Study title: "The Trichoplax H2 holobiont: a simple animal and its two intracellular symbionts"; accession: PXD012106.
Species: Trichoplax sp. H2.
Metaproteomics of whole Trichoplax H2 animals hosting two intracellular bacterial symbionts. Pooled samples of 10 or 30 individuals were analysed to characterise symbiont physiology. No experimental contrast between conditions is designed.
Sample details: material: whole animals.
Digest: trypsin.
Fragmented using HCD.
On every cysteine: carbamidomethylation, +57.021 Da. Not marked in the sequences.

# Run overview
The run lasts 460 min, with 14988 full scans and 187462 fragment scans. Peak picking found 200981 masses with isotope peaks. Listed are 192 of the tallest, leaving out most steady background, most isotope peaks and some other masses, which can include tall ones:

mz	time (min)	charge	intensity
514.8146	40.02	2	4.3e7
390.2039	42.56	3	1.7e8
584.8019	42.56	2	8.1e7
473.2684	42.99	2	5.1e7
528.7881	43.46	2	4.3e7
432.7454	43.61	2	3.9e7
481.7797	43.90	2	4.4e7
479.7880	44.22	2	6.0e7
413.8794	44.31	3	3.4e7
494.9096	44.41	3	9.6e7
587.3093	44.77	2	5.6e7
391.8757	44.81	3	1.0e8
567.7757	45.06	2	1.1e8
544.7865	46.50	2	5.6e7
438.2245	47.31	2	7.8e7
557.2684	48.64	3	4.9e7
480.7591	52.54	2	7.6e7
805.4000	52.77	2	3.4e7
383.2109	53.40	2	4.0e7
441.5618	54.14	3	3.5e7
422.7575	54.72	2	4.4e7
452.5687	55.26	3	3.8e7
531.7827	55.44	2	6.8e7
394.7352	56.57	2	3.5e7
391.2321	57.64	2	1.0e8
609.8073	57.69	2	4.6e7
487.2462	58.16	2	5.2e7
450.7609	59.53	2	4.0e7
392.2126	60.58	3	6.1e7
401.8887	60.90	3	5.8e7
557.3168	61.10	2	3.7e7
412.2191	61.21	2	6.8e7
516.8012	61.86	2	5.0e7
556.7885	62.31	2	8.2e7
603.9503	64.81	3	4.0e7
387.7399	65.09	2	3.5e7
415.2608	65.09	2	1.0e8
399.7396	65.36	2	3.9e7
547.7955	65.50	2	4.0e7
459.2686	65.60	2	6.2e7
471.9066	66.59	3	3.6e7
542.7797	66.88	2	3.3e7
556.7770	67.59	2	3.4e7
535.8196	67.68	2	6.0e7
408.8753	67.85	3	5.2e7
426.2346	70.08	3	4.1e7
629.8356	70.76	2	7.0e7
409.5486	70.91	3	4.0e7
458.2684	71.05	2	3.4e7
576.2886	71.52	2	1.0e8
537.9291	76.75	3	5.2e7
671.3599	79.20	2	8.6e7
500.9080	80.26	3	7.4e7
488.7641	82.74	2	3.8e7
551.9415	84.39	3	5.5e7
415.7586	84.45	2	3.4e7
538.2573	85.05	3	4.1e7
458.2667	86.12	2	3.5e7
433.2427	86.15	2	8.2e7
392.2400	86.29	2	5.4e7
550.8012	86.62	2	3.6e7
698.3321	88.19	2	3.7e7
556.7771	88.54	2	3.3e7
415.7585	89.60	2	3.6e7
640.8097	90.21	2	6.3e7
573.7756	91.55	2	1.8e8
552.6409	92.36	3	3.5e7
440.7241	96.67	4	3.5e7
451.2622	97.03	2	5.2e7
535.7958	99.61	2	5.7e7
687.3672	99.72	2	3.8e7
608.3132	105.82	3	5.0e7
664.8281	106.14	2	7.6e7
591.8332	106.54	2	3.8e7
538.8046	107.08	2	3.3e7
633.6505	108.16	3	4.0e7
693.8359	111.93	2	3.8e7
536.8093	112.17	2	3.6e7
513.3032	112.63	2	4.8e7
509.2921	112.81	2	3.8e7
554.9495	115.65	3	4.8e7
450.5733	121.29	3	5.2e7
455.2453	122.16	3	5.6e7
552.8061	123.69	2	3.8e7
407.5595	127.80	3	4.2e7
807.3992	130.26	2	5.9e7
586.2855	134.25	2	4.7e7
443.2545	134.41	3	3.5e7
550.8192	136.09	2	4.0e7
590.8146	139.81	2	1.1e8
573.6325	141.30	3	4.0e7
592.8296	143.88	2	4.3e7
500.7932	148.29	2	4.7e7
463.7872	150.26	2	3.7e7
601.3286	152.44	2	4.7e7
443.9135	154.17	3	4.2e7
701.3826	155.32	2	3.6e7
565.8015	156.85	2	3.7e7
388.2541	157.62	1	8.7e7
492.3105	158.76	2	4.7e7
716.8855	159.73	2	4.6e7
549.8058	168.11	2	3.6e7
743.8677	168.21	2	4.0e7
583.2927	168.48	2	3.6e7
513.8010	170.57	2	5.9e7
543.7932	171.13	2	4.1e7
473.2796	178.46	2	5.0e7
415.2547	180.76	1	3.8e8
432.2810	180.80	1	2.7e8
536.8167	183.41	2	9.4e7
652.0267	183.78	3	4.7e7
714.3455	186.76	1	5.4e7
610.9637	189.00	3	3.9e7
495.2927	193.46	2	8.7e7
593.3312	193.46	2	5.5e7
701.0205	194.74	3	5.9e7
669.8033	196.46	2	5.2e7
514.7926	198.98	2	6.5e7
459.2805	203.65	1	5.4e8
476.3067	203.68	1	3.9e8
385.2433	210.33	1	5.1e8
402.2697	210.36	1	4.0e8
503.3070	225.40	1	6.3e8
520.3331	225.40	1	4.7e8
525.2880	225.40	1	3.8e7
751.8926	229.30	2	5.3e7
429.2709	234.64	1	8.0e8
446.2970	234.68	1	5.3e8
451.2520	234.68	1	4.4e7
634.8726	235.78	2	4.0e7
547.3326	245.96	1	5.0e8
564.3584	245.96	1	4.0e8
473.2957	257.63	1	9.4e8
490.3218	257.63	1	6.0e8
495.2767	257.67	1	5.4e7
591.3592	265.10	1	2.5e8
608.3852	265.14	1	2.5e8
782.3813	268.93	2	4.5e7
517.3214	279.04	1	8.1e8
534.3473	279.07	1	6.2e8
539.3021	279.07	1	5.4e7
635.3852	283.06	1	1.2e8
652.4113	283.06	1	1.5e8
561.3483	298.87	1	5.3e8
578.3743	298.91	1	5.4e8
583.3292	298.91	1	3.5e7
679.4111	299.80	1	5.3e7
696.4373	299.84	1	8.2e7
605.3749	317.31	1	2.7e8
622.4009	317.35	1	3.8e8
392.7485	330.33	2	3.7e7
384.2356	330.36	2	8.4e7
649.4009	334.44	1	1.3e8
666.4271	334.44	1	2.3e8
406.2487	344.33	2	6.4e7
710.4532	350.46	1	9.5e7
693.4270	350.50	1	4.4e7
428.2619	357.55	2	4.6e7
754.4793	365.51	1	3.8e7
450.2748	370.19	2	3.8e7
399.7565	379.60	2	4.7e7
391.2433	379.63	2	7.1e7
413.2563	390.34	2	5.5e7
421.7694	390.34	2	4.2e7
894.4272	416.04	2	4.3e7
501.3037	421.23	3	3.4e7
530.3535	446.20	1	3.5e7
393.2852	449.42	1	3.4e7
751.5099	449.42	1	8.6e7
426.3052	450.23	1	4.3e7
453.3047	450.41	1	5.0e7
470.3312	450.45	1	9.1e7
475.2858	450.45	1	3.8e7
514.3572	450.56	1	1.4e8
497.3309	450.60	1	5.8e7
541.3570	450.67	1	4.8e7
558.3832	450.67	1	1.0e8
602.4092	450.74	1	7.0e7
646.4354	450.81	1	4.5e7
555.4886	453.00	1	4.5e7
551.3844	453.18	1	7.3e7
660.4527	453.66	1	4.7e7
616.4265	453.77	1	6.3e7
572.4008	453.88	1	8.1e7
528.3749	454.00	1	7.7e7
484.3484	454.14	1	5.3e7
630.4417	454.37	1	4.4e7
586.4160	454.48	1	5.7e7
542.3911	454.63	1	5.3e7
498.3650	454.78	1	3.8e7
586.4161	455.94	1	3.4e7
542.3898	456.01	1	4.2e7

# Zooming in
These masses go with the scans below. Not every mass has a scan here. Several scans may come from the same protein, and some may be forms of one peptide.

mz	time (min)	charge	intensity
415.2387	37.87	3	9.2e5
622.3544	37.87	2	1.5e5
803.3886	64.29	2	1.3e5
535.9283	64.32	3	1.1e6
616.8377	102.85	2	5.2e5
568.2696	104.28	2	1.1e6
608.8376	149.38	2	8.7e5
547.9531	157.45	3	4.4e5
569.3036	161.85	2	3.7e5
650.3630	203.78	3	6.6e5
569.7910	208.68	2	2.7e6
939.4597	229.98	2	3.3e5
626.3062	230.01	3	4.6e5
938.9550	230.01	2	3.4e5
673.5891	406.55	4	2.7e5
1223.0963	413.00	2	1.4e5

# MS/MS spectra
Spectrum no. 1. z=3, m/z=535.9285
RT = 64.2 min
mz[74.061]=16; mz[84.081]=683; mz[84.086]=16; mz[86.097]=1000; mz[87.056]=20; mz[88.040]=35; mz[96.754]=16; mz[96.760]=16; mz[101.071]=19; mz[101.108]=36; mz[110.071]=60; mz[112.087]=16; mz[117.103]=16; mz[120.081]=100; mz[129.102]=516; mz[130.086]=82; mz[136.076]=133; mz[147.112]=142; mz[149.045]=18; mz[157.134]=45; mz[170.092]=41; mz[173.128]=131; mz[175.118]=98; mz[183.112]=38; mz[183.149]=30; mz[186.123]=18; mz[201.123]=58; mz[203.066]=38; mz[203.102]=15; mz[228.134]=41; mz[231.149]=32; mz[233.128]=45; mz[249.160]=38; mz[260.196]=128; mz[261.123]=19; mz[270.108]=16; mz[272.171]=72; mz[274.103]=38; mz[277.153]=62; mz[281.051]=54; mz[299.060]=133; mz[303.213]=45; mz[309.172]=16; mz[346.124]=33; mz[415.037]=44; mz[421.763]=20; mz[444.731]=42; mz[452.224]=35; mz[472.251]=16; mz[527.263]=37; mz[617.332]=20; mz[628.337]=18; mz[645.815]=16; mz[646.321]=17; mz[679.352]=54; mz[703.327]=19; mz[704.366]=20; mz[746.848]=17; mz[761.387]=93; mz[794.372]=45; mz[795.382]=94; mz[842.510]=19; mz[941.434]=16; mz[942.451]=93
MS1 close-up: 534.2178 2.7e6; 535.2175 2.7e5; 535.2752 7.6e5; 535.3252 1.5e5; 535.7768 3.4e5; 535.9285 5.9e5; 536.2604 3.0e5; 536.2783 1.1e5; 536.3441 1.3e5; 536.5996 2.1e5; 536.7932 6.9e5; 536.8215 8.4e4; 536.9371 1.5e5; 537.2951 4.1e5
First choice: ISDATEDLGSGAADRK
Certainty: near certain, 99%
Lower-ranked matches: none found
Source protein: Mitochondrial import inner membrane translocase subunit TIM44 (TRIADDRAFT_54556, B3RSD1, Trichoplax adhaerens)
Assigned peaks: {"74.061": "y1++", "84.081": "imm. K-NH3", "86.097": "imm. L/I", "88.040": "imm. D", "101.108": "imm. K", "112.087": "imm. R-NH3", "129.102": "y1-H2O+", "130.086": "y1-NH3+", "147.112": "y1+", "173.128": "a2+", "183.112": "b2-H2O+", "201.123": "b2+", "274.103": "int SDA", "303.213": "y2+", "309.172": "y6++", "346.124": "int TED", "472.251": "y4-NH3+", "617.332": "y6+", "645.815": "y13++", "646.321": "y13++ M+1", "703.327": "y14++", "704.366": "y7+", "746.848": "y15++", "761.387": "y8+"}

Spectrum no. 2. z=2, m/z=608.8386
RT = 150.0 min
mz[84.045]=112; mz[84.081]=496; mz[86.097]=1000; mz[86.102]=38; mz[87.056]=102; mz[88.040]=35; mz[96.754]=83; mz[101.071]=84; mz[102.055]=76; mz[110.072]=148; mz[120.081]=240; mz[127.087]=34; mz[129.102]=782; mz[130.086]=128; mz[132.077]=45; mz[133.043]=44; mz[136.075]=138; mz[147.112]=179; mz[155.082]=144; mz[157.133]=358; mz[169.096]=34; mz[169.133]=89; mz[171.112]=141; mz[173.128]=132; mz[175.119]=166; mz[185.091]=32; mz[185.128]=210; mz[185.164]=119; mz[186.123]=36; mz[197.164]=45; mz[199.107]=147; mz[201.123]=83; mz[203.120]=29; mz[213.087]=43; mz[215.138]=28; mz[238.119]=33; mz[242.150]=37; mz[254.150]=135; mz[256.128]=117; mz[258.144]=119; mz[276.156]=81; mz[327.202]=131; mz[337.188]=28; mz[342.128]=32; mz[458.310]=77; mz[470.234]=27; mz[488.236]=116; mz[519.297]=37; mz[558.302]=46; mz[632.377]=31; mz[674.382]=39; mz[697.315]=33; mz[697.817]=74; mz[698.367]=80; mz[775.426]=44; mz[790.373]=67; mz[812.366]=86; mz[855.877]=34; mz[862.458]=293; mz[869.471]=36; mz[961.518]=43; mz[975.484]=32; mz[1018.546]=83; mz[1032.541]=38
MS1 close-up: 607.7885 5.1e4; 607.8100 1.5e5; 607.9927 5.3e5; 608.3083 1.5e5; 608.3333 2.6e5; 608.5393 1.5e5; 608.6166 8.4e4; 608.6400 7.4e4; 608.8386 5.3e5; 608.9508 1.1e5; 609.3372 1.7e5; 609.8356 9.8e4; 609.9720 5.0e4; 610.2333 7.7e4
First choice: ALASNQIMQLK
Certainty: very likely, 95%
Lower-ranked matches: none found
Source protein: glutaryl-CoA dehydrogenase (ETF) (TRIADDRAFT_63329, B3S1G0, Trichoplax adhaerens)
Assigned peaks: {"84.045": "imm. Q-NH3", "84.081": "imm. K-NH3", "86.097": "imm. L/I", "87.056": "imm. N", "101.071": "imm. Q", "129.102": "y1-H2O+", "130.086": "y1-NH3+", "147.112": "y1+", "157.133": "a2+", "185.128": "b2+", "519.297": "y4+", "632.377": "y5+", "961.518": "y8+", "1032.541": "y9+"}

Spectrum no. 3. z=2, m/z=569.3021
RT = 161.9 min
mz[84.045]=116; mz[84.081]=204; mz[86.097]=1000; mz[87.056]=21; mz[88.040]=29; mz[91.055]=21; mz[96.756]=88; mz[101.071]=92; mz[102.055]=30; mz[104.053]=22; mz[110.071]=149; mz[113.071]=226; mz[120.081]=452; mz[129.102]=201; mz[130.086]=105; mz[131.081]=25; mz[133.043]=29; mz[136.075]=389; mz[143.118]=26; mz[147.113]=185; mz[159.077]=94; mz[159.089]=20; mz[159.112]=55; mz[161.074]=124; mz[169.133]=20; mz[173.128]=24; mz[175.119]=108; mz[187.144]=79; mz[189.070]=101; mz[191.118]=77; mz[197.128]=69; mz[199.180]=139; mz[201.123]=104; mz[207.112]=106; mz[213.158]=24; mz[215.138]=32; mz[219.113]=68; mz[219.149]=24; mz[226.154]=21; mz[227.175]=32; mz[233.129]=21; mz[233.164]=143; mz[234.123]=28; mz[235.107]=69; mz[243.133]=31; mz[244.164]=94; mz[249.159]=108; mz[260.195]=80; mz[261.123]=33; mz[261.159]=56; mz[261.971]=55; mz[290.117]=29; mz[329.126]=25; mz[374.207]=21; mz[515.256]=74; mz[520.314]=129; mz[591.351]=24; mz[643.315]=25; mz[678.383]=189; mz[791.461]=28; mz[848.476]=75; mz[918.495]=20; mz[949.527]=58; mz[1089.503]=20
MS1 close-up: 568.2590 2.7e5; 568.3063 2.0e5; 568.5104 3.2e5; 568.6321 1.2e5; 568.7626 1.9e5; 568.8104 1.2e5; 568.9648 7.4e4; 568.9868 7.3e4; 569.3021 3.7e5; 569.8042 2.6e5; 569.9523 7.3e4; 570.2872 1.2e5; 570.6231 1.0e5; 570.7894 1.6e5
First choice: GMTGLSAPYIK
Certainty: near certain, 99%
Lower-ranked matches: none found
Source protein: glutaryl-CoA dehydrogenase (ETF) (TRIADDRAFT_63329, B3S1G0, Trichoplax adhaerens)
Assigned peaks: {"84.081": "imm. K-NH3", "86.097": "imm. L/I", "104.053": "imm. M", "129.102": "y1-H2O+", "130.086": "y1-NH3+", "131.081": "int TG-CO", "136.075": "imm. Y", "147.113": "y1+", "159.077": "int TG", "161.074": "a2+", "173.128": "int LS-CO", "189.070": "b2+", "201.123": "int LS", "233.129": "int PY-CO", "260.195": "y2+", "261.123": "int PY", "290.117": "b3+", "329.126": "b4-H2O+", "374.207": "int PYI", "520.314": "y4+", "591.351": "y5+", "678.383": "y6+", "791.461": "y7+", "848.476": "y8+", "949.527": "y9+"}

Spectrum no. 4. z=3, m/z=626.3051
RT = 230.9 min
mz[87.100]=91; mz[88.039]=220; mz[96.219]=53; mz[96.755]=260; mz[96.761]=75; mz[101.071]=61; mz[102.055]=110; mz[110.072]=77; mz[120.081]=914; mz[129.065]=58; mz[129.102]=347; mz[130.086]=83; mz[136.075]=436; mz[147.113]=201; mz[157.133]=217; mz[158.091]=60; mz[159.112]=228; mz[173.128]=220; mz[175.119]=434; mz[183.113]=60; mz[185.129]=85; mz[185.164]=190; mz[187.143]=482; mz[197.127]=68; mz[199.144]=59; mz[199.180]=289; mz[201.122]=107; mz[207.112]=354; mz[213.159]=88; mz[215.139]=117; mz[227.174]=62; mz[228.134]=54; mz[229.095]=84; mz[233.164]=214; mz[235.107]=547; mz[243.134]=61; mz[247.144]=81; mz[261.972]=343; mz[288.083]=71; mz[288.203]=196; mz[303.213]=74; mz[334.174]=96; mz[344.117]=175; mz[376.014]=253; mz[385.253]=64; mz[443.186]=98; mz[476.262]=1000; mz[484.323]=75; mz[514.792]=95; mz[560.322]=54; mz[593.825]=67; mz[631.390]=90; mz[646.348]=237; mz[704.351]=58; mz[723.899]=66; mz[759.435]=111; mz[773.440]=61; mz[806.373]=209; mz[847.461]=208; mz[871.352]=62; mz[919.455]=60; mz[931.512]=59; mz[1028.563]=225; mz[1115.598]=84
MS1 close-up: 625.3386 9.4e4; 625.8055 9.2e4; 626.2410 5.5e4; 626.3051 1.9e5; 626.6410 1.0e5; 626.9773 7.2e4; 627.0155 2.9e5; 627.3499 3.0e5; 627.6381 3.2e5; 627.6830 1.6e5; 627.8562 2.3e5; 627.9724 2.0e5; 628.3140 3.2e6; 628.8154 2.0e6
First choice: NNDVISESVLTNDPGFR
Certainty: very likely, 90%
Lower-ranked matches: none found
Source protein: Sortilin N-terminal domain-containing protein (TRIADDRAFT_58585, B3S341, Trichoplax adhaerens)
Assigned peaks: {"88.039": "imm. D", "102.055": "imm. E", "120.081": "imm. F", "158.091": "y1-NH3+", "175.119": "y1+", "229.095": "b2+", "344.117": "b3+", "443.186": "b4+", "476.262": "y4+", "806.373": "y7+", "919.455": "y8+"}

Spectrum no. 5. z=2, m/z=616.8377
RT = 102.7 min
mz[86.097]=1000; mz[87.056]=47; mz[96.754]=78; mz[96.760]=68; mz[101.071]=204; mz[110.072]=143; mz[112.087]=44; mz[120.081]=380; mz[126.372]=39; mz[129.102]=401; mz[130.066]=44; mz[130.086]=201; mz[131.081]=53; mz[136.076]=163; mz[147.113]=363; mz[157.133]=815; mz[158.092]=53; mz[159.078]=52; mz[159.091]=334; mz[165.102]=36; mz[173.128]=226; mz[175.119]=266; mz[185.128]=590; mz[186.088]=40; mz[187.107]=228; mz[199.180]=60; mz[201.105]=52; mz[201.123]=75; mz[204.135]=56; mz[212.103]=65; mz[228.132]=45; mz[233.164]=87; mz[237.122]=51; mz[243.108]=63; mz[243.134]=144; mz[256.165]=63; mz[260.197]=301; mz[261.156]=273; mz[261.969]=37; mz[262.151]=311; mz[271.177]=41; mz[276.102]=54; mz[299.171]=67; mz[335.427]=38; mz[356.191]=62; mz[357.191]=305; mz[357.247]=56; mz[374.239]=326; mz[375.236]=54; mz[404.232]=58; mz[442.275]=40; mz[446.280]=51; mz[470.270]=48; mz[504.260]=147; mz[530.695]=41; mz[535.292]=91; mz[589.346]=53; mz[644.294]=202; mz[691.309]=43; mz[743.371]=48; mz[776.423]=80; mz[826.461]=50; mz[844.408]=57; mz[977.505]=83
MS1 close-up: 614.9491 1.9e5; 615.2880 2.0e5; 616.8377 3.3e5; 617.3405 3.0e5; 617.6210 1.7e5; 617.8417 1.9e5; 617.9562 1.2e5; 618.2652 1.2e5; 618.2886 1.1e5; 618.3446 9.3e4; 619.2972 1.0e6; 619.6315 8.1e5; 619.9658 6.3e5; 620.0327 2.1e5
Relative to scan 2, this peptide measures about 16.00 Da heavier. The peaks in common include scan 2's b2+ and y1+. Moved by the same mass: scan 2's y4+ to 535.292, y8+ to 977.505.
First choice: ALASNQIM[Oxidation]QLK
Certainty: near certain, 99%
Lower-ranked matches: none found
Source protein: glutaryl-CoA dehydrogenase (ETF) (TRIADDRAFT_63329, B3S1G0, Trichoplax adhaerens)
Assigned peaks: {"86.097": "imm. L/I", "87.056": "imm. N", "101.071": "imm. Q", "129.102": "y1-H2O+", "130.086": "y1-NH3+", "147.113": "y1+", "157.133": "a2+", "185.128": "b2+", "256.165": "b3+", "260.197": "y2+", "356.191": "int NQI", "535.292": "y4+", "776.423": "y6+", "977.505": "y8+"}

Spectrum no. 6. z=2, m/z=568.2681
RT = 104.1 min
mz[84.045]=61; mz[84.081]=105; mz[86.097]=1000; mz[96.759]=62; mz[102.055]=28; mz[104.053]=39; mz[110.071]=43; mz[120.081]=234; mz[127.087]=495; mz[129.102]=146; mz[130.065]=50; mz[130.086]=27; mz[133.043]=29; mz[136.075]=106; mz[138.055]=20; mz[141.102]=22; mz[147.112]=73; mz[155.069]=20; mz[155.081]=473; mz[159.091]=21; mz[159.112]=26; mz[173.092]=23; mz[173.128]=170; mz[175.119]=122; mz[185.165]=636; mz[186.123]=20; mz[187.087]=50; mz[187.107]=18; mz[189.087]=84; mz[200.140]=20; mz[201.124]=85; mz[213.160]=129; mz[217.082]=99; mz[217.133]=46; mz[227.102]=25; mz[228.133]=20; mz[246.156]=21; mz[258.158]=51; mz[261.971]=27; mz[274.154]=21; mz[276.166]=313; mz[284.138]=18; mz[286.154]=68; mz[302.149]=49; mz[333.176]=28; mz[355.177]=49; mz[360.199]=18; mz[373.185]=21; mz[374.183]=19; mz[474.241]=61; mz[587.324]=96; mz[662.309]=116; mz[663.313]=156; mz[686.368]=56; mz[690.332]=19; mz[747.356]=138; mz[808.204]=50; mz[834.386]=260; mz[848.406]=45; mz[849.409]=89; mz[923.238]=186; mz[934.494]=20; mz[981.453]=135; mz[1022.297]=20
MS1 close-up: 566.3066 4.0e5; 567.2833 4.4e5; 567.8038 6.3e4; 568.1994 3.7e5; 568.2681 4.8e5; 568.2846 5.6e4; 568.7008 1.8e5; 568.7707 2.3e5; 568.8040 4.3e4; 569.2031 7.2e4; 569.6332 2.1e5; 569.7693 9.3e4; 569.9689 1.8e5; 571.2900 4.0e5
First choice: GPFSCLNNAR
Certainty: near certain, 99%
Lower-ranked matches: none found
Source protein: glutaryl-CoA dehydrogenase (ETF) (TRIADDRAFT_63329, B3S1G0, Trichoplax adhaerens)
Assigned peaks: {"86.097": "imm. L/I", "120.081": "imm. F", "127.087": "a2+", "133.043": "imm. C(cam)", "155.081": "b2+", "175.119": "y1+", "200.140": "int LN-CO", "228.133": "int LN", "246.156": "y2+", "274.154": "a3+", "284.138": "b3-H2O+", "302.149": "b3+", "360.199": "y3+", "374.183": "y6++", "474.241": "y4+", "587.324": "y5+", "747.356": "y6+", "834.386": "y7+", "981.453": "y8+"}

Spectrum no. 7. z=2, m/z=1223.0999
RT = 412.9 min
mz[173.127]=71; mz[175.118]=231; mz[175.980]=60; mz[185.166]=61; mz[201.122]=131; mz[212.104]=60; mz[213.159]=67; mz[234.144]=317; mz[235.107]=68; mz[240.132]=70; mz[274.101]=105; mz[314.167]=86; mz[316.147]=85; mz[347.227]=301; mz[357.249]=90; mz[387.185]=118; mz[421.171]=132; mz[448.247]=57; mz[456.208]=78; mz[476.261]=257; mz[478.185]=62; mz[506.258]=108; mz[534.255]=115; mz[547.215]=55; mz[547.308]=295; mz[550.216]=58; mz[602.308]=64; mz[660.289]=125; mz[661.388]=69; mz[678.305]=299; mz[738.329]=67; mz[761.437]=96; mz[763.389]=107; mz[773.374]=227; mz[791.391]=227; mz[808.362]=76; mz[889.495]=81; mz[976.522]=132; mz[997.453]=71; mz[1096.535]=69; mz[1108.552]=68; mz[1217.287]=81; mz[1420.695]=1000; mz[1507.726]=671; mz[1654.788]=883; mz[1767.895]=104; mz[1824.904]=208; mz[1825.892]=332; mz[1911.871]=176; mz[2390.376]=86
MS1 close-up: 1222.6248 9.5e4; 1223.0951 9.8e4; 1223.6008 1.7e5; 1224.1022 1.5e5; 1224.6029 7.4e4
First choice: LSDAFSGIFSPSEMSQTLAEISK
Certainty: near certain, 99%
Lower-ranked matches: none found
Source protein: Mitochondrial import inner membrane translocase subunit TIM44 (TRIADDRAFT_54556, B3RSD1, Trichoplax adhaerens)
Assigned peaks: {"173.127": "a2+", "201.122": "b2+", "234.144": "y2+", "235.107": "int FS", "274.101": "int SDA", "314.167": "int LAE", "316.147": "b3+", "347.227": "y3+", "387.185": "b4+", "421.171": "int SDAF", "506.258": "a5+", "534.255": "b5+", "547.308": "y5+", "660.289": "b7-H2O+", "678.305": "b7+", "761.437": "y7+", "773.374": "b8-H2O+", "791.391": "b8+", "889.495": "y8+", "976.522": "y9+", "1420.695": "y13+", "1507.726": "y14+", "1654.788": "y15+", "1767.895": "y16+", "1824.904": "y17+", "1825.892": "y17+ M+1"}

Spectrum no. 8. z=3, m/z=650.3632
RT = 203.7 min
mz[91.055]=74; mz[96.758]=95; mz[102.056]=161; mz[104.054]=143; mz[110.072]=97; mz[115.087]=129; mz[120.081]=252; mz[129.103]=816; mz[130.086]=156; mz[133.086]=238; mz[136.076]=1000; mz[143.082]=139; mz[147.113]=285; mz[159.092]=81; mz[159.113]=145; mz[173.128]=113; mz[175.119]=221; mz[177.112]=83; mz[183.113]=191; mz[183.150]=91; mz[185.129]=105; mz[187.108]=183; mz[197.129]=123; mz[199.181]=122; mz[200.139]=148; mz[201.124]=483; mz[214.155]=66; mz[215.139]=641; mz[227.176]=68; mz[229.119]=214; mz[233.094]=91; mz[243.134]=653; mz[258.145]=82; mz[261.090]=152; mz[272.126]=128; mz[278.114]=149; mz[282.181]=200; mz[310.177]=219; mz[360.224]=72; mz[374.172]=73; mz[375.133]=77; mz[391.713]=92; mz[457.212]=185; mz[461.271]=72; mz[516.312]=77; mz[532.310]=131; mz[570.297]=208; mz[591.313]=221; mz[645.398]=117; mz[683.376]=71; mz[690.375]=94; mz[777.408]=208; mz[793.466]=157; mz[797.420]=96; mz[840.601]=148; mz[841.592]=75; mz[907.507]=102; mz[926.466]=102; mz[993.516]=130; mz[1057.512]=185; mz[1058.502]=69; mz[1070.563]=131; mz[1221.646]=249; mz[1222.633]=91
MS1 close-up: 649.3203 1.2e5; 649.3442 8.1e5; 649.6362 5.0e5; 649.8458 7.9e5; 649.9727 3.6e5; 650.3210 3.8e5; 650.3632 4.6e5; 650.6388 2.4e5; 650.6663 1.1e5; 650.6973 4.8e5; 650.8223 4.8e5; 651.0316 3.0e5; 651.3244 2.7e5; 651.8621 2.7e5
First choice: VSLATGAKPSFISVSTIDR
Certainty: very likely, 90%
Lower-ranked matches: none found
Source protein: Sortilin N-terminal domain-containing protein (TRIADDRAFT_58585, B3S341, Trichoplax adhaerens)
Assigned peaks: {"120.081": "imm. F", "159.113": "a2+", "175.119": "y1+", "187.108": "b2+", "282.181": "b3-H2O+", "591.313": "y5+", "690.375": "y6+", "777.408": "y7+", "1221.646": "y11+"}
Further peaks fit a co-eluting peptide: IEMENIIM[Oxidation]YK, 2+, precursor 650.32. Ions: y1+ 147.113, b2+ 243.134, y2+ 310.177, b3+ 374.172, y3+ 457.212, y4+ 570.297, y5+ 683.376, y6+ 797.420, y7+ 926.466, y8+ 1057.512

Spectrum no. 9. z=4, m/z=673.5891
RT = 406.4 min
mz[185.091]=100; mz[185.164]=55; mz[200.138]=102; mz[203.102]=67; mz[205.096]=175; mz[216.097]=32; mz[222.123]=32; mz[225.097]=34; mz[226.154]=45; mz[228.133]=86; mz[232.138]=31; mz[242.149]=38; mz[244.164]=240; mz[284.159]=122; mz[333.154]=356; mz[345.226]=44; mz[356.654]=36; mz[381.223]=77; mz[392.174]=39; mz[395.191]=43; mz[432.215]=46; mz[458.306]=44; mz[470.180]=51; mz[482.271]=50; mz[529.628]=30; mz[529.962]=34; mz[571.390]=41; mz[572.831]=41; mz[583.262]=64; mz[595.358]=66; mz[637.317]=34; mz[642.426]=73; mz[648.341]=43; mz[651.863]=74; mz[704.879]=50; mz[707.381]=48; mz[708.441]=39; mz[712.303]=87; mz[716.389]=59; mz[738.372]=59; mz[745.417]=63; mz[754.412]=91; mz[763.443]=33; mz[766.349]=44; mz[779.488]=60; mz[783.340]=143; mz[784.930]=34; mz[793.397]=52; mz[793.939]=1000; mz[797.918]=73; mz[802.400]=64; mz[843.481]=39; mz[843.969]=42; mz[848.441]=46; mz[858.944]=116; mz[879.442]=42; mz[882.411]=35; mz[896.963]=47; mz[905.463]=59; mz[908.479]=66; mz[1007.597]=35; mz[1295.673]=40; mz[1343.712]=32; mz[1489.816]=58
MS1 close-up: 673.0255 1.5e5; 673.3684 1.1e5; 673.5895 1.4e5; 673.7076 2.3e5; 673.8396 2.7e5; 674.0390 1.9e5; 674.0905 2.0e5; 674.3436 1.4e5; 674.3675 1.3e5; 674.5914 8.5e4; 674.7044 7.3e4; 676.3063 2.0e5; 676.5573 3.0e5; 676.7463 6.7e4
First choice: HSMNLEAVNTYEGTHDIHALILGR
Certainty: near certain, 99%
Lower-ranked matches: none found
Source protein: glutaryl-CoA dehydrogenase (ETF) (TRIADDRAFT_63329, B3S1G0, Trichoplax adhaerens)
Assigned peaks: {"225.097": "b2+", "232.138": "y2+", "345.226": "y3+", "356.654": "b6++", "392.174": "b7++", "458.306": "y4+", "470.180": "b4+", "571.390": "y5+", "572.831": "y10++", "583.262": "b5+", "642.426": "y6+", "651.863": "y12++", "707.381": "y13-H2O++", "712.303": "b6+", "716.389": "y13++", "779.488": "y7+", "783.340": "b7+", "797.918": "y14++", "848.441": "y15++", "882.411": "b8+", "905.463": "y16++", "1007.597": "y9+"}
Further peaks fit a co-eluting peptide: GFQVPPAELEELLLTHPK, 3+, precursor 673.37. Ions: b2+ 205.096, y2+ 244.164, b3+ 333.154, y3+ 381.223, y4+ 482.271, y6+ 708.441, y13+ 1489.816

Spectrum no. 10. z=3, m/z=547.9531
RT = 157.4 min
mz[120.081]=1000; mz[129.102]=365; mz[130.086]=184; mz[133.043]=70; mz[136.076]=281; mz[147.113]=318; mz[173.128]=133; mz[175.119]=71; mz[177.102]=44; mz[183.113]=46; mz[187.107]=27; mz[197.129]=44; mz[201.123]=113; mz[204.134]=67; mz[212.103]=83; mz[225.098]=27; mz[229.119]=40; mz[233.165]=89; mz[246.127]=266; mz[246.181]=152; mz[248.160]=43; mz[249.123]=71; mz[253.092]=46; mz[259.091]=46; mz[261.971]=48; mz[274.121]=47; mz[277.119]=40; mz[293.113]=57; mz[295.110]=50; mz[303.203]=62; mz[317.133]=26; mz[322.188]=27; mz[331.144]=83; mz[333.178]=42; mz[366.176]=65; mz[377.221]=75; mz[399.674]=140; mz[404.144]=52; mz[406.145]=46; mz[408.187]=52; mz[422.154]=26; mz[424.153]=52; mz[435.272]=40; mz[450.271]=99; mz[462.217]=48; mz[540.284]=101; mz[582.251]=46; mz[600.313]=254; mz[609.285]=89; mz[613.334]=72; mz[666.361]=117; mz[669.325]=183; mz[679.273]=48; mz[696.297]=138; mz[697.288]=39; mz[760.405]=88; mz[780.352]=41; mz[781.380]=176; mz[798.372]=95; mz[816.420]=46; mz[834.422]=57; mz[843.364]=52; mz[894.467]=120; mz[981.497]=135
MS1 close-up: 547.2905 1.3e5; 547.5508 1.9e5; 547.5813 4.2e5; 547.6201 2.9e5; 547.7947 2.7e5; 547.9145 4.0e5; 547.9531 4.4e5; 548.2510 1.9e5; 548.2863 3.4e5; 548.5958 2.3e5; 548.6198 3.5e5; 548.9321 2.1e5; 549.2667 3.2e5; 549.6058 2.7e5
First choice: unassigned

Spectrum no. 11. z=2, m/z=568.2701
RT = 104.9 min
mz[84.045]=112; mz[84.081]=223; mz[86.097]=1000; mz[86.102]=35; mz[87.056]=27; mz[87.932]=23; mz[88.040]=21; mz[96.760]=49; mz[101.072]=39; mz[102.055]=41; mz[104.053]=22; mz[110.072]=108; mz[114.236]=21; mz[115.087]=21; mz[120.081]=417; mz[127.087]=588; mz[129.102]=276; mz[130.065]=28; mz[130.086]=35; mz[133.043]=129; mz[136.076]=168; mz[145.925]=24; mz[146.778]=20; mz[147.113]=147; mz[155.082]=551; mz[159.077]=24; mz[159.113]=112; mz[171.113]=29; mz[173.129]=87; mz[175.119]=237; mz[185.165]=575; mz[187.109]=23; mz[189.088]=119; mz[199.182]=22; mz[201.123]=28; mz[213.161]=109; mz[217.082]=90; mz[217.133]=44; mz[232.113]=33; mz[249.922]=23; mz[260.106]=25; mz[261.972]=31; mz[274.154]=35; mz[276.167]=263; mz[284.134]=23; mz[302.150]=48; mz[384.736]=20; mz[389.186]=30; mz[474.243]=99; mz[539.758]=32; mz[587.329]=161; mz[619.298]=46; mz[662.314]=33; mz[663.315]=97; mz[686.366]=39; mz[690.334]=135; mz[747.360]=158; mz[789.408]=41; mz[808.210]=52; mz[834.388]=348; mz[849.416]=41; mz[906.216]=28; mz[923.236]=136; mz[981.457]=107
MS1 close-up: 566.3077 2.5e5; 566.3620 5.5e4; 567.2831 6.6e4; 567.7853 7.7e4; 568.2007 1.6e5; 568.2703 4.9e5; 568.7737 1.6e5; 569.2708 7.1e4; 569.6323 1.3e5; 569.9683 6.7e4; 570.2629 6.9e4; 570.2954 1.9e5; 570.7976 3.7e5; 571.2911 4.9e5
Same precursor as scan 6. Recurring here: that scan's b2+, b3+, y1+, y4+, y5+, y6+, y7+ and y8+.
First choice: GPFSCLNNAR
Certainty: near certain, 99%
Lower-ranked matches: none found
Source protein: glutaryl-CoA dehydrogenase (ETF) (TRIADDRAFT_63329, B3S1G0, Trichoplax adhaerens)
Assigned peaks: {"86.097": "imm. L/I", "87.056": "imm. N", "120.081": "imm. F", "127.087": "a2+", "133.043": "imm. C(cam)", "155.082": "b2+", "175.119": "y1+", "274.154": "a3+", "302.150": "b3+", "389.186": "b4+", "474.243": "y4+", "539.758": "y9++", "587.329": "y5+", "747.360": "y6+", "834.388": "y7+", "981.457": "y8+"}

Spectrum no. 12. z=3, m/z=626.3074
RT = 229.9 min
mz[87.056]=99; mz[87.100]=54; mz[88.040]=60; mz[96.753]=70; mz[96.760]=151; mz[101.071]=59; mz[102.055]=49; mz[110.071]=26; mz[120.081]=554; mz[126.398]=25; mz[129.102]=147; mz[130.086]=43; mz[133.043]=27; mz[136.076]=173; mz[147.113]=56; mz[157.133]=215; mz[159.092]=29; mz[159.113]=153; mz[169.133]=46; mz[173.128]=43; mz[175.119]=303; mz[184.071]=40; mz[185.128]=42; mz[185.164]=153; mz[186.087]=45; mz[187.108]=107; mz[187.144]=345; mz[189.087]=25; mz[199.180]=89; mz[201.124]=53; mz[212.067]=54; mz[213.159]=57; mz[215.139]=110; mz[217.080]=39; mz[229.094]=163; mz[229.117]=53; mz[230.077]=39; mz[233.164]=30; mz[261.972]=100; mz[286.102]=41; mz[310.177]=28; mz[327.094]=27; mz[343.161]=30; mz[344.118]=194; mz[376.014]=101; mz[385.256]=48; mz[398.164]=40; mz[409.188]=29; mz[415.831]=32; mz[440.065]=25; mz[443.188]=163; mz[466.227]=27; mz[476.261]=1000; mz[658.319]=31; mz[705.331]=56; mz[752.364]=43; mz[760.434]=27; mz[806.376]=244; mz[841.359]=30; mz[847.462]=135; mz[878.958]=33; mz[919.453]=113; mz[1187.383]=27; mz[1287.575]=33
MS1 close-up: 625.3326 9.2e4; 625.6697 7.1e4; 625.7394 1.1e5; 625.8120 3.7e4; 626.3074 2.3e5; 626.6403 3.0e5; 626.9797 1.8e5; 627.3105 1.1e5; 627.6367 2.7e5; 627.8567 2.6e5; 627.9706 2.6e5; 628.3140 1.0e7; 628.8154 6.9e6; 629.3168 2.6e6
Same precursor as scan 4. Shared peaks include that scan's b2+, b3+, b4+, y1+, y4+, y7+ and y8+.
First choice: NNDVISESVLTNDPGFR
Certainty: near certain, 99%
Lower-ranked matches: none found
Source protein: Sortilin N-terminal domain-containing protein (TRIADDRAFT_58585, B3S341, Trichoplax adhaerens)
Assigned peaks: {"87.056": "a1+", "88.040": "imm. D", "102.055": "imm. E", "120.081": "imm. F", "159.113": "int SV-CO", "173.128": "int IS-CO", "175.119": "y1+", "185.164": "int VI-CO", "187.108": "int SV", "187.144": "int LT-CO", "189.087": "int SE-CO", "201.124": "int IS", "212.067": "b2-NH3+", "213.159": "int VI", "215.139": "int LT", "217.080": "int SE", "229.094": "b2+", "230.077": "int ND", "327.094": "b3-NH3+", "344.118": "b3+", "443.188": "b4+", "476.261": "y4+", "705.331": "y6+", "806.376": "y7+", "841.359": "b8-H2O+", "919.453": "y8+"}

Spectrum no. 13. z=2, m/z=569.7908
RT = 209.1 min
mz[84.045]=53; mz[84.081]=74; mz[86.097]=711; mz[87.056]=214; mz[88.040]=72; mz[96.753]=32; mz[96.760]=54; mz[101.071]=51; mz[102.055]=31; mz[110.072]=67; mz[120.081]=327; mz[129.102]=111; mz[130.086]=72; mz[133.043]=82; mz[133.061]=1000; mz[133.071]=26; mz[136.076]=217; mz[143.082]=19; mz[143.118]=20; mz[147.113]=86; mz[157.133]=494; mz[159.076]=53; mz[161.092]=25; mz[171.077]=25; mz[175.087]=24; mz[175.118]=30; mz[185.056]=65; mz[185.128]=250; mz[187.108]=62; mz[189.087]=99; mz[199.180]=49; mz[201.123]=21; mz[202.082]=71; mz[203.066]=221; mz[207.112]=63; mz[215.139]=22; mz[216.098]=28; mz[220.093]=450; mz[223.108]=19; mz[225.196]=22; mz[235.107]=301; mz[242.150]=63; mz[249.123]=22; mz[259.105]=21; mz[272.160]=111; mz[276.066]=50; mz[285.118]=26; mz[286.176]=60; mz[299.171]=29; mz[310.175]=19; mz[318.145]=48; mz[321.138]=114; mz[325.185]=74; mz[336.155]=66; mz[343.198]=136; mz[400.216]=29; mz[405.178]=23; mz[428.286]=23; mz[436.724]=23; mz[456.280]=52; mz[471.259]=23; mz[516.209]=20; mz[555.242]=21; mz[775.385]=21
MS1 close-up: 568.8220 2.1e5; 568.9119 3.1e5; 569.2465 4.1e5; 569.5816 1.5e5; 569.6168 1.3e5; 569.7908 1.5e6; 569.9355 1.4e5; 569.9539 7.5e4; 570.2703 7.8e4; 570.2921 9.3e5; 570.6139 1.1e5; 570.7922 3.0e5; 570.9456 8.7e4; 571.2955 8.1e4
First choice: AITGLQSFTSN
Certainty: near certain, 99%
Lower-ranked matches: none found
Source protein: glutaryl-CoA dehydrogenase (ETF) (TRIADDRAFT_63329, B3S1G0, Trichoplax adhaerens)
Assigned peaks: {"84.045": "imm. Q-NH3", "86.097": "imm. L/I", "87.056": "imm. N", "101.071": "imm. Q", "120.081": "imm. F", "133.061": "y1+", "157.133": "a2+", "159.076": "int TG", "161.092": "int TS-CO", "171.077": "int TS-H2O", "185.128": "b2+", "189.087": "int TS", "202.082": "y2-H2O+", "203.066": "y2-NH3+", "207.112": "int SF-CO", "215.139": "int IT", "216.098": "int QS", "220.093": "y2+", "235.107": "int SF", "242.150": "int LQ", "249.123": "int FT", "272.160": "int ITG", "286.176": "b3+", "299.171": "int GLQ", "318.145": "int SFT-H2O", "321.138": "y3+", "325.185": "b4-H2O+", "336.155": "int SFT", "343.198": "b4+", "400.216": "int TGLQ", "428.286": "a5+", "456.280": "b5+", "555.242": "y5+"}

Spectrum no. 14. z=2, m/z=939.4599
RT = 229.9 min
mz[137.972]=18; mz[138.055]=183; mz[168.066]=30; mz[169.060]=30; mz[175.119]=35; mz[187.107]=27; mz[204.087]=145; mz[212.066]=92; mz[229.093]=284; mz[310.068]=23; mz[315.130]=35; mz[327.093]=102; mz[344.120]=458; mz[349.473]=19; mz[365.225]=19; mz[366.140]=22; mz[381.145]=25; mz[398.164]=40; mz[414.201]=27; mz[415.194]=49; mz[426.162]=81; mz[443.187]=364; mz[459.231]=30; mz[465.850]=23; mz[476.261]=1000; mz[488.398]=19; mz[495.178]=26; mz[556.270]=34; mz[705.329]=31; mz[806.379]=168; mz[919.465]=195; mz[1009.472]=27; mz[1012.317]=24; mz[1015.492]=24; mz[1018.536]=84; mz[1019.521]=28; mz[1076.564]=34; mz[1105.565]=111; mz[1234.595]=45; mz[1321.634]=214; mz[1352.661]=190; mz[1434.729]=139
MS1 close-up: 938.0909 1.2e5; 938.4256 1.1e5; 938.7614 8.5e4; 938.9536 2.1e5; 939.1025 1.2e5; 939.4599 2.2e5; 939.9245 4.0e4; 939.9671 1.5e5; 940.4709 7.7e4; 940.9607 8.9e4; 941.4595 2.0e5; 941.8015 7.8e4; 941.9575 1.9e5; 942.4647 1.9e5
First choice: NNDVISESVLTNDPGFR as its M+1 isotope
Certainty: near certain, 99%
Lower-ranked matches: none found
Source protein: Sortilin N-terminal domain-containing protein (TRIADDRAFT_58585, B3S341, Trichoplax adhaerens)
Assigned peaks: {"175.119": "y1+", "187.107": "int SV", "212.066": "b2-NH3+", "229.093": "b2+", "327.093": "b3-NH3+", "344.120": "b3+", "415.194": "a4+", "426.162": "b4-NH3+", "443.187": "b4+", "459.231": "y4-NH3+", "476.261": "y4+", "556.270": "b5+", "705.329": "y6+", "806.379": "y7+", "919.465": "y8+", "1018.536": "y9+", "1105.565": "y10+", "1234.595": "y11+", "1321.634": "y12+", "1434.729": "y13+"}

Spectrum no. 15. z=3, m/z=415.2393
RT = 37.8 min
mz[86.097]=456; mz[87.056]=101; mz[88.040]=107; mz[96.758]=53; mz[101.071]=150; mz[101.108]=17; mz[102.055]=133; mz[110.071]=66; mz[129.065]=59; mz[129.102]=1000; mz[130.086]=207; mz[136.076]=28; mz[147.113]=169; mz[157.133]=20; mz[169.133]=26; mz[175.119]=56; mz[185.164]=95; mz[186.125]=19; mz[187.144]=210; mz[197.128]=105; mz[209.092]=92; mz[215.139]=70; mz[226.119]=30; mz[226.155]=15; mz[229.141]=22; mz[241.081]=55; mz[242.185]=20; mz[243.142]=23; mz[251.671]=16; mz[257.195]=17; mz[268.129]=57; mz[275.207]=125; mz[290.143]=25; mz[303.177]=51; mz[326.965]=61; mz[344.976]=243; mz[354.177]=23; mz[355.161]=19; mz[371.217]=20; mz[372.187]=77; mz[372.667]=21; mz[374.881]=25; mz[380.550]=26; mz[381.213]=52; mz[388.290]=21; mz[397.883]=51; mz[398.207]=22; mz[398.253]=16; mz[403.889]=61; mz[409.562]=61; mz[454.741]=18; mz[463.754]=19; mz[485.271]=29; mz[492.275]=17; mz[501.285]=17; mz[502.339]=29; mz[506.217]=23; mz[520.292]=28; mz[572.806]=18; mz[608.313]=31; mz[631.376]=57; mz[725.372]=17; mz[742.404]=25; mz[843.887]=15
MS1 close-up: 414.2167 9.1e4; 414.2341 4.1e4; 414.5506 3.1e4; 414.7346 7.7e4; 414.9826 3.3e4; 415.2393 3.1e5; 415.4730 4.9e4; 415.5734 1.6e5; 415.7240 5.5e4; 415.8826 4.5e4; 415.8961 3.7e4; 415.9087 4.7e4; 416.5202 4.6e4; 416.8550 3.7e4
First choice: NKELQENIKK
Certainty: near certain, 99%
Lower-ranked matches: none found
Source protein: Mitochondrial import inner membrane translocase subunit TIM44 (TRIADDRAFT_54556, B3RSD1, Trichoplax adhaerens)
Assigned peaks: {"86.097": "imm. L/I", "87.056": "a1+", "101.071": "imm. Q", "101.108": "imm. K", "102.055": "imm. E", "129.102": "y1-H2O+", "130.086": "y1-NH3+", "147.113": "y1+", "226.119": "b2-NH3+", "243.142": "b2+", "251.671": "y4++", "257.195": "y2-H2O+", "275.207": "y2+", "354.177": "b3-H2O+", "355.161": "b3-NH3+", "371.217": "y6-H2O++", "372.187": "b3+", "388.290": "y3+", "409.562": "prec-NH3+++", "485.271": "b4+", "492.275": "y8-H2O++", "501.285": "y8++", "502.339": "y4+", "631.376": "y5+", "742.404": "y6-NH3+"}

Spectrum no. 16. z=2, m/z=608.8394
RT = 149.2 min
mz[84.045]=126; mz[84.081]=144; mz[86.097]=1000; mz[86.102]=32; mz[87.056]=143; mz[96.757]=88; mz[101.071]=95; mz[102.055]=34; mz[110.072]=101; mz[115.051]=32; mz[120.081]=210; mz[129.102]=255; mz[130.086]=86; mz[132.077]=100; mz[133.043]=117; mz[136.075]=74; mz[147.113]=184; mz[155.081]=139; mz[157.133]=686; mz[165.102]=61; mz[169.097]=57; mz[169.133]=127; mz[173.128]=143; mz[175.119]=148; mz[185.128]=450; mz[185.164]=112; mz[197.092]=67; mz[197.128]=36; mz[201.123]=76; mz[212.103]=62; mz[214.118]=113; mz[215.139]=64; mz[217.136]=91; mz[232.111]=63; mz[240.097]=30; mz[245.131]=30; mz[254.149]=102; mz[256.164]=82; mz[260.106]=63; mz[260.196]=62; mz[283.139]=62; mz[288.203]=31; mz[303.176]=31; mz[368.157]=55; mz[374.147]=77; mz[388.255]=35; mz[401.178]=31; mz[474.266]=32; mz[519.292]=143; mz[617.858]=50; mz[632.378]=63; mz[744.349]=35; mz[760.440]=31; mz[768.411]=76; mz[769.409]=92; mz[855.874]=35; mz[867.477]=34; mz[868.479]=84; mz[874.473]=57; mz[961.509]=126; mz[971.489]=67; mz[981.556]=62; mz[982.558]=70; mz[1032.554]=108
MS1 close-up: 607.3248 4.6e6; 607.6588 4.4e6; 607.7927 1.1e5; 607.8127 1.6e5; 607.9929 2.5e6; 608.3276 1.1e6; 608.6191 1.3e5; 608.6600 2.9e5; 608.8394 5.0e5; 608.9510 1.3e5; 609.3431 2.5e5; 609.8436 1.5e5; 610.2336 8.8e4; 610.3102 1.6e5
The same precursor as scan 2. Shared peaks include scan 2's b2+, y1+, y4+, y5+, y8+ and y9+.
First choice: ALASNQIMQLK
Certainty: near certain, 99%
Lower-ranked matches: none found
Source protein: glutaryl-CoA dehydrogenase (ETF) (TRIADDRAFT_63329, B3S1G0, Trichoplax adhaerens)
Assigned peaks: {"84.045": "imm. Q-NH3", "84.081": "imm. K-NH3", "86.097": "imm. L/I", "87.056": "imm. N", "101.071": "imm. Q", "129.102": "y1-H2O+", "130.086": "y1-NH3+", "147.113": "y1+", "157.133": "a2+", "185.128": "b2+", "217.136": "int IM-CO", "232.111": "int MQ-CO", "245.131": "int IM", "256.164": "b3+", "260.106": "int MQ", "260.196": "y2+", "388.255": "y3+", "401.178": "int ASNQ", "519.292": "y4+", "632.378": "y5+", "760.440": "y6+", "874.473": "y7+", "961.509": "y8+", "1032.554": "y9+"}

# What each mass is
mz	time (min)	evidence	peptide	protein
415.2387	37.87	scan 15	NKELQENIKK	Mitochondrial import inner membrane translocase subunit TIM44 (B3RSD1)
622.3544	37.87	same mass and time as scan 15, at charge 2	NKELQENIKK	Mitochondrial import inner membrane translocase subunit TIM44 (B3RSD1)
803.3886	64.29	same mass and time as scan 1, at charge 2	ISDATEDLGSGAADRK	Mitochondrial import inner membrane translocase subunit TIM44 (B3RSD1)
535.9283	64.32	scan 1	ISDATEDLGSGAADRK	Mitochondrial import inner membrane translocase subunit TIM44 (B3RSD1)
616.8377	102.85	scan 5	ALASNQIM[Oxidation]QLK	glutaryl-CoA dehydrogenase (ETF) (B3S1G0)
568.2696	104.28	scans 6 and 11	GPFSCLNNAR	glutaryl-CoA dehydrogenase (ETF) (B3S1G0)
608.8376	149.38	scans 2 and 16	ALASNQIMQLK	glutaryl-CoA dehydrogenase (ETF) (B3S1G0)
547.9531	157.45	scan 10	no label	-
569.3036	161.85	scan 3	GMTGLSAPYIK	glutaryl-CoA dehydrogenase (ETF) (B3S1G0)
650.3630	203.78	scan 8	VSLATGAKPSFISVSTIDR	Sortilin N-terminal domain-containing protein (B3S341)
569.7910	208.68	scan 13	AITGLQSFTSN	glutaryl-CoA dehydrogenase (ETF) (B3S1G0)
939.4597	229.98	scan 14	NNDVISESVLTNDPGFR as its M+1 isotope	Sortilin N-terminal domain-containing protein (B3S341)
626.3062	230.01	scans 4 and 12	NNDVISESVLTNDPGFR	Sortilin N-terminal domain-containing protein (B3S341)
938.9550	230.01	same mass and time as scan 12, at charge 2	NNDVISESVLTNDPGFR	Sortilin N-terminal domain-containing protein (B3S341)
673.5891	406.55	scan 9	HSMNLEAVNTYEGTHDIHALILGR	glutaryl-CoA dehydrogenase (ETF) (B3S1G0)
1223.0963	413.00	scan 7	LSDAFSGIFSPSEMSQTLAEISK	Mitochondrial import inner membrane translocase subunit TIM44 (B3RSD1)

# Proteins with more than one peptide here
- Scans 1, 7 and 15: 3 peptides of Mitochondrial import inner membrane translocase subunit TIM44 (TRIADDRAFT_54556, B3RSD1, Trichoplax adhaerens). These scans cover residues 74-83, 100-115 and 293-315 of its 473 residues.
- Scans 2, 3, 5, 6, 9, 11, 13 and 16: 5 peptides of glutaryl-CoA dehydrogenase (ETF) (TRIADDRAFT_63329, B3S1G0, Trichoplax adhaerens). These scans cover residues 161-171, 205-214, 245-255 and 323-357 of its 357 residues.
- Scans 4, 8, 12 and 14: 2 peptides of Sortilin N-terminal domain-containing protein (TRIADDRAFT_58585, B3S341, Trichoplax adhaerens). These scans cover residues 81-97 and 140-158 of its 217 residues.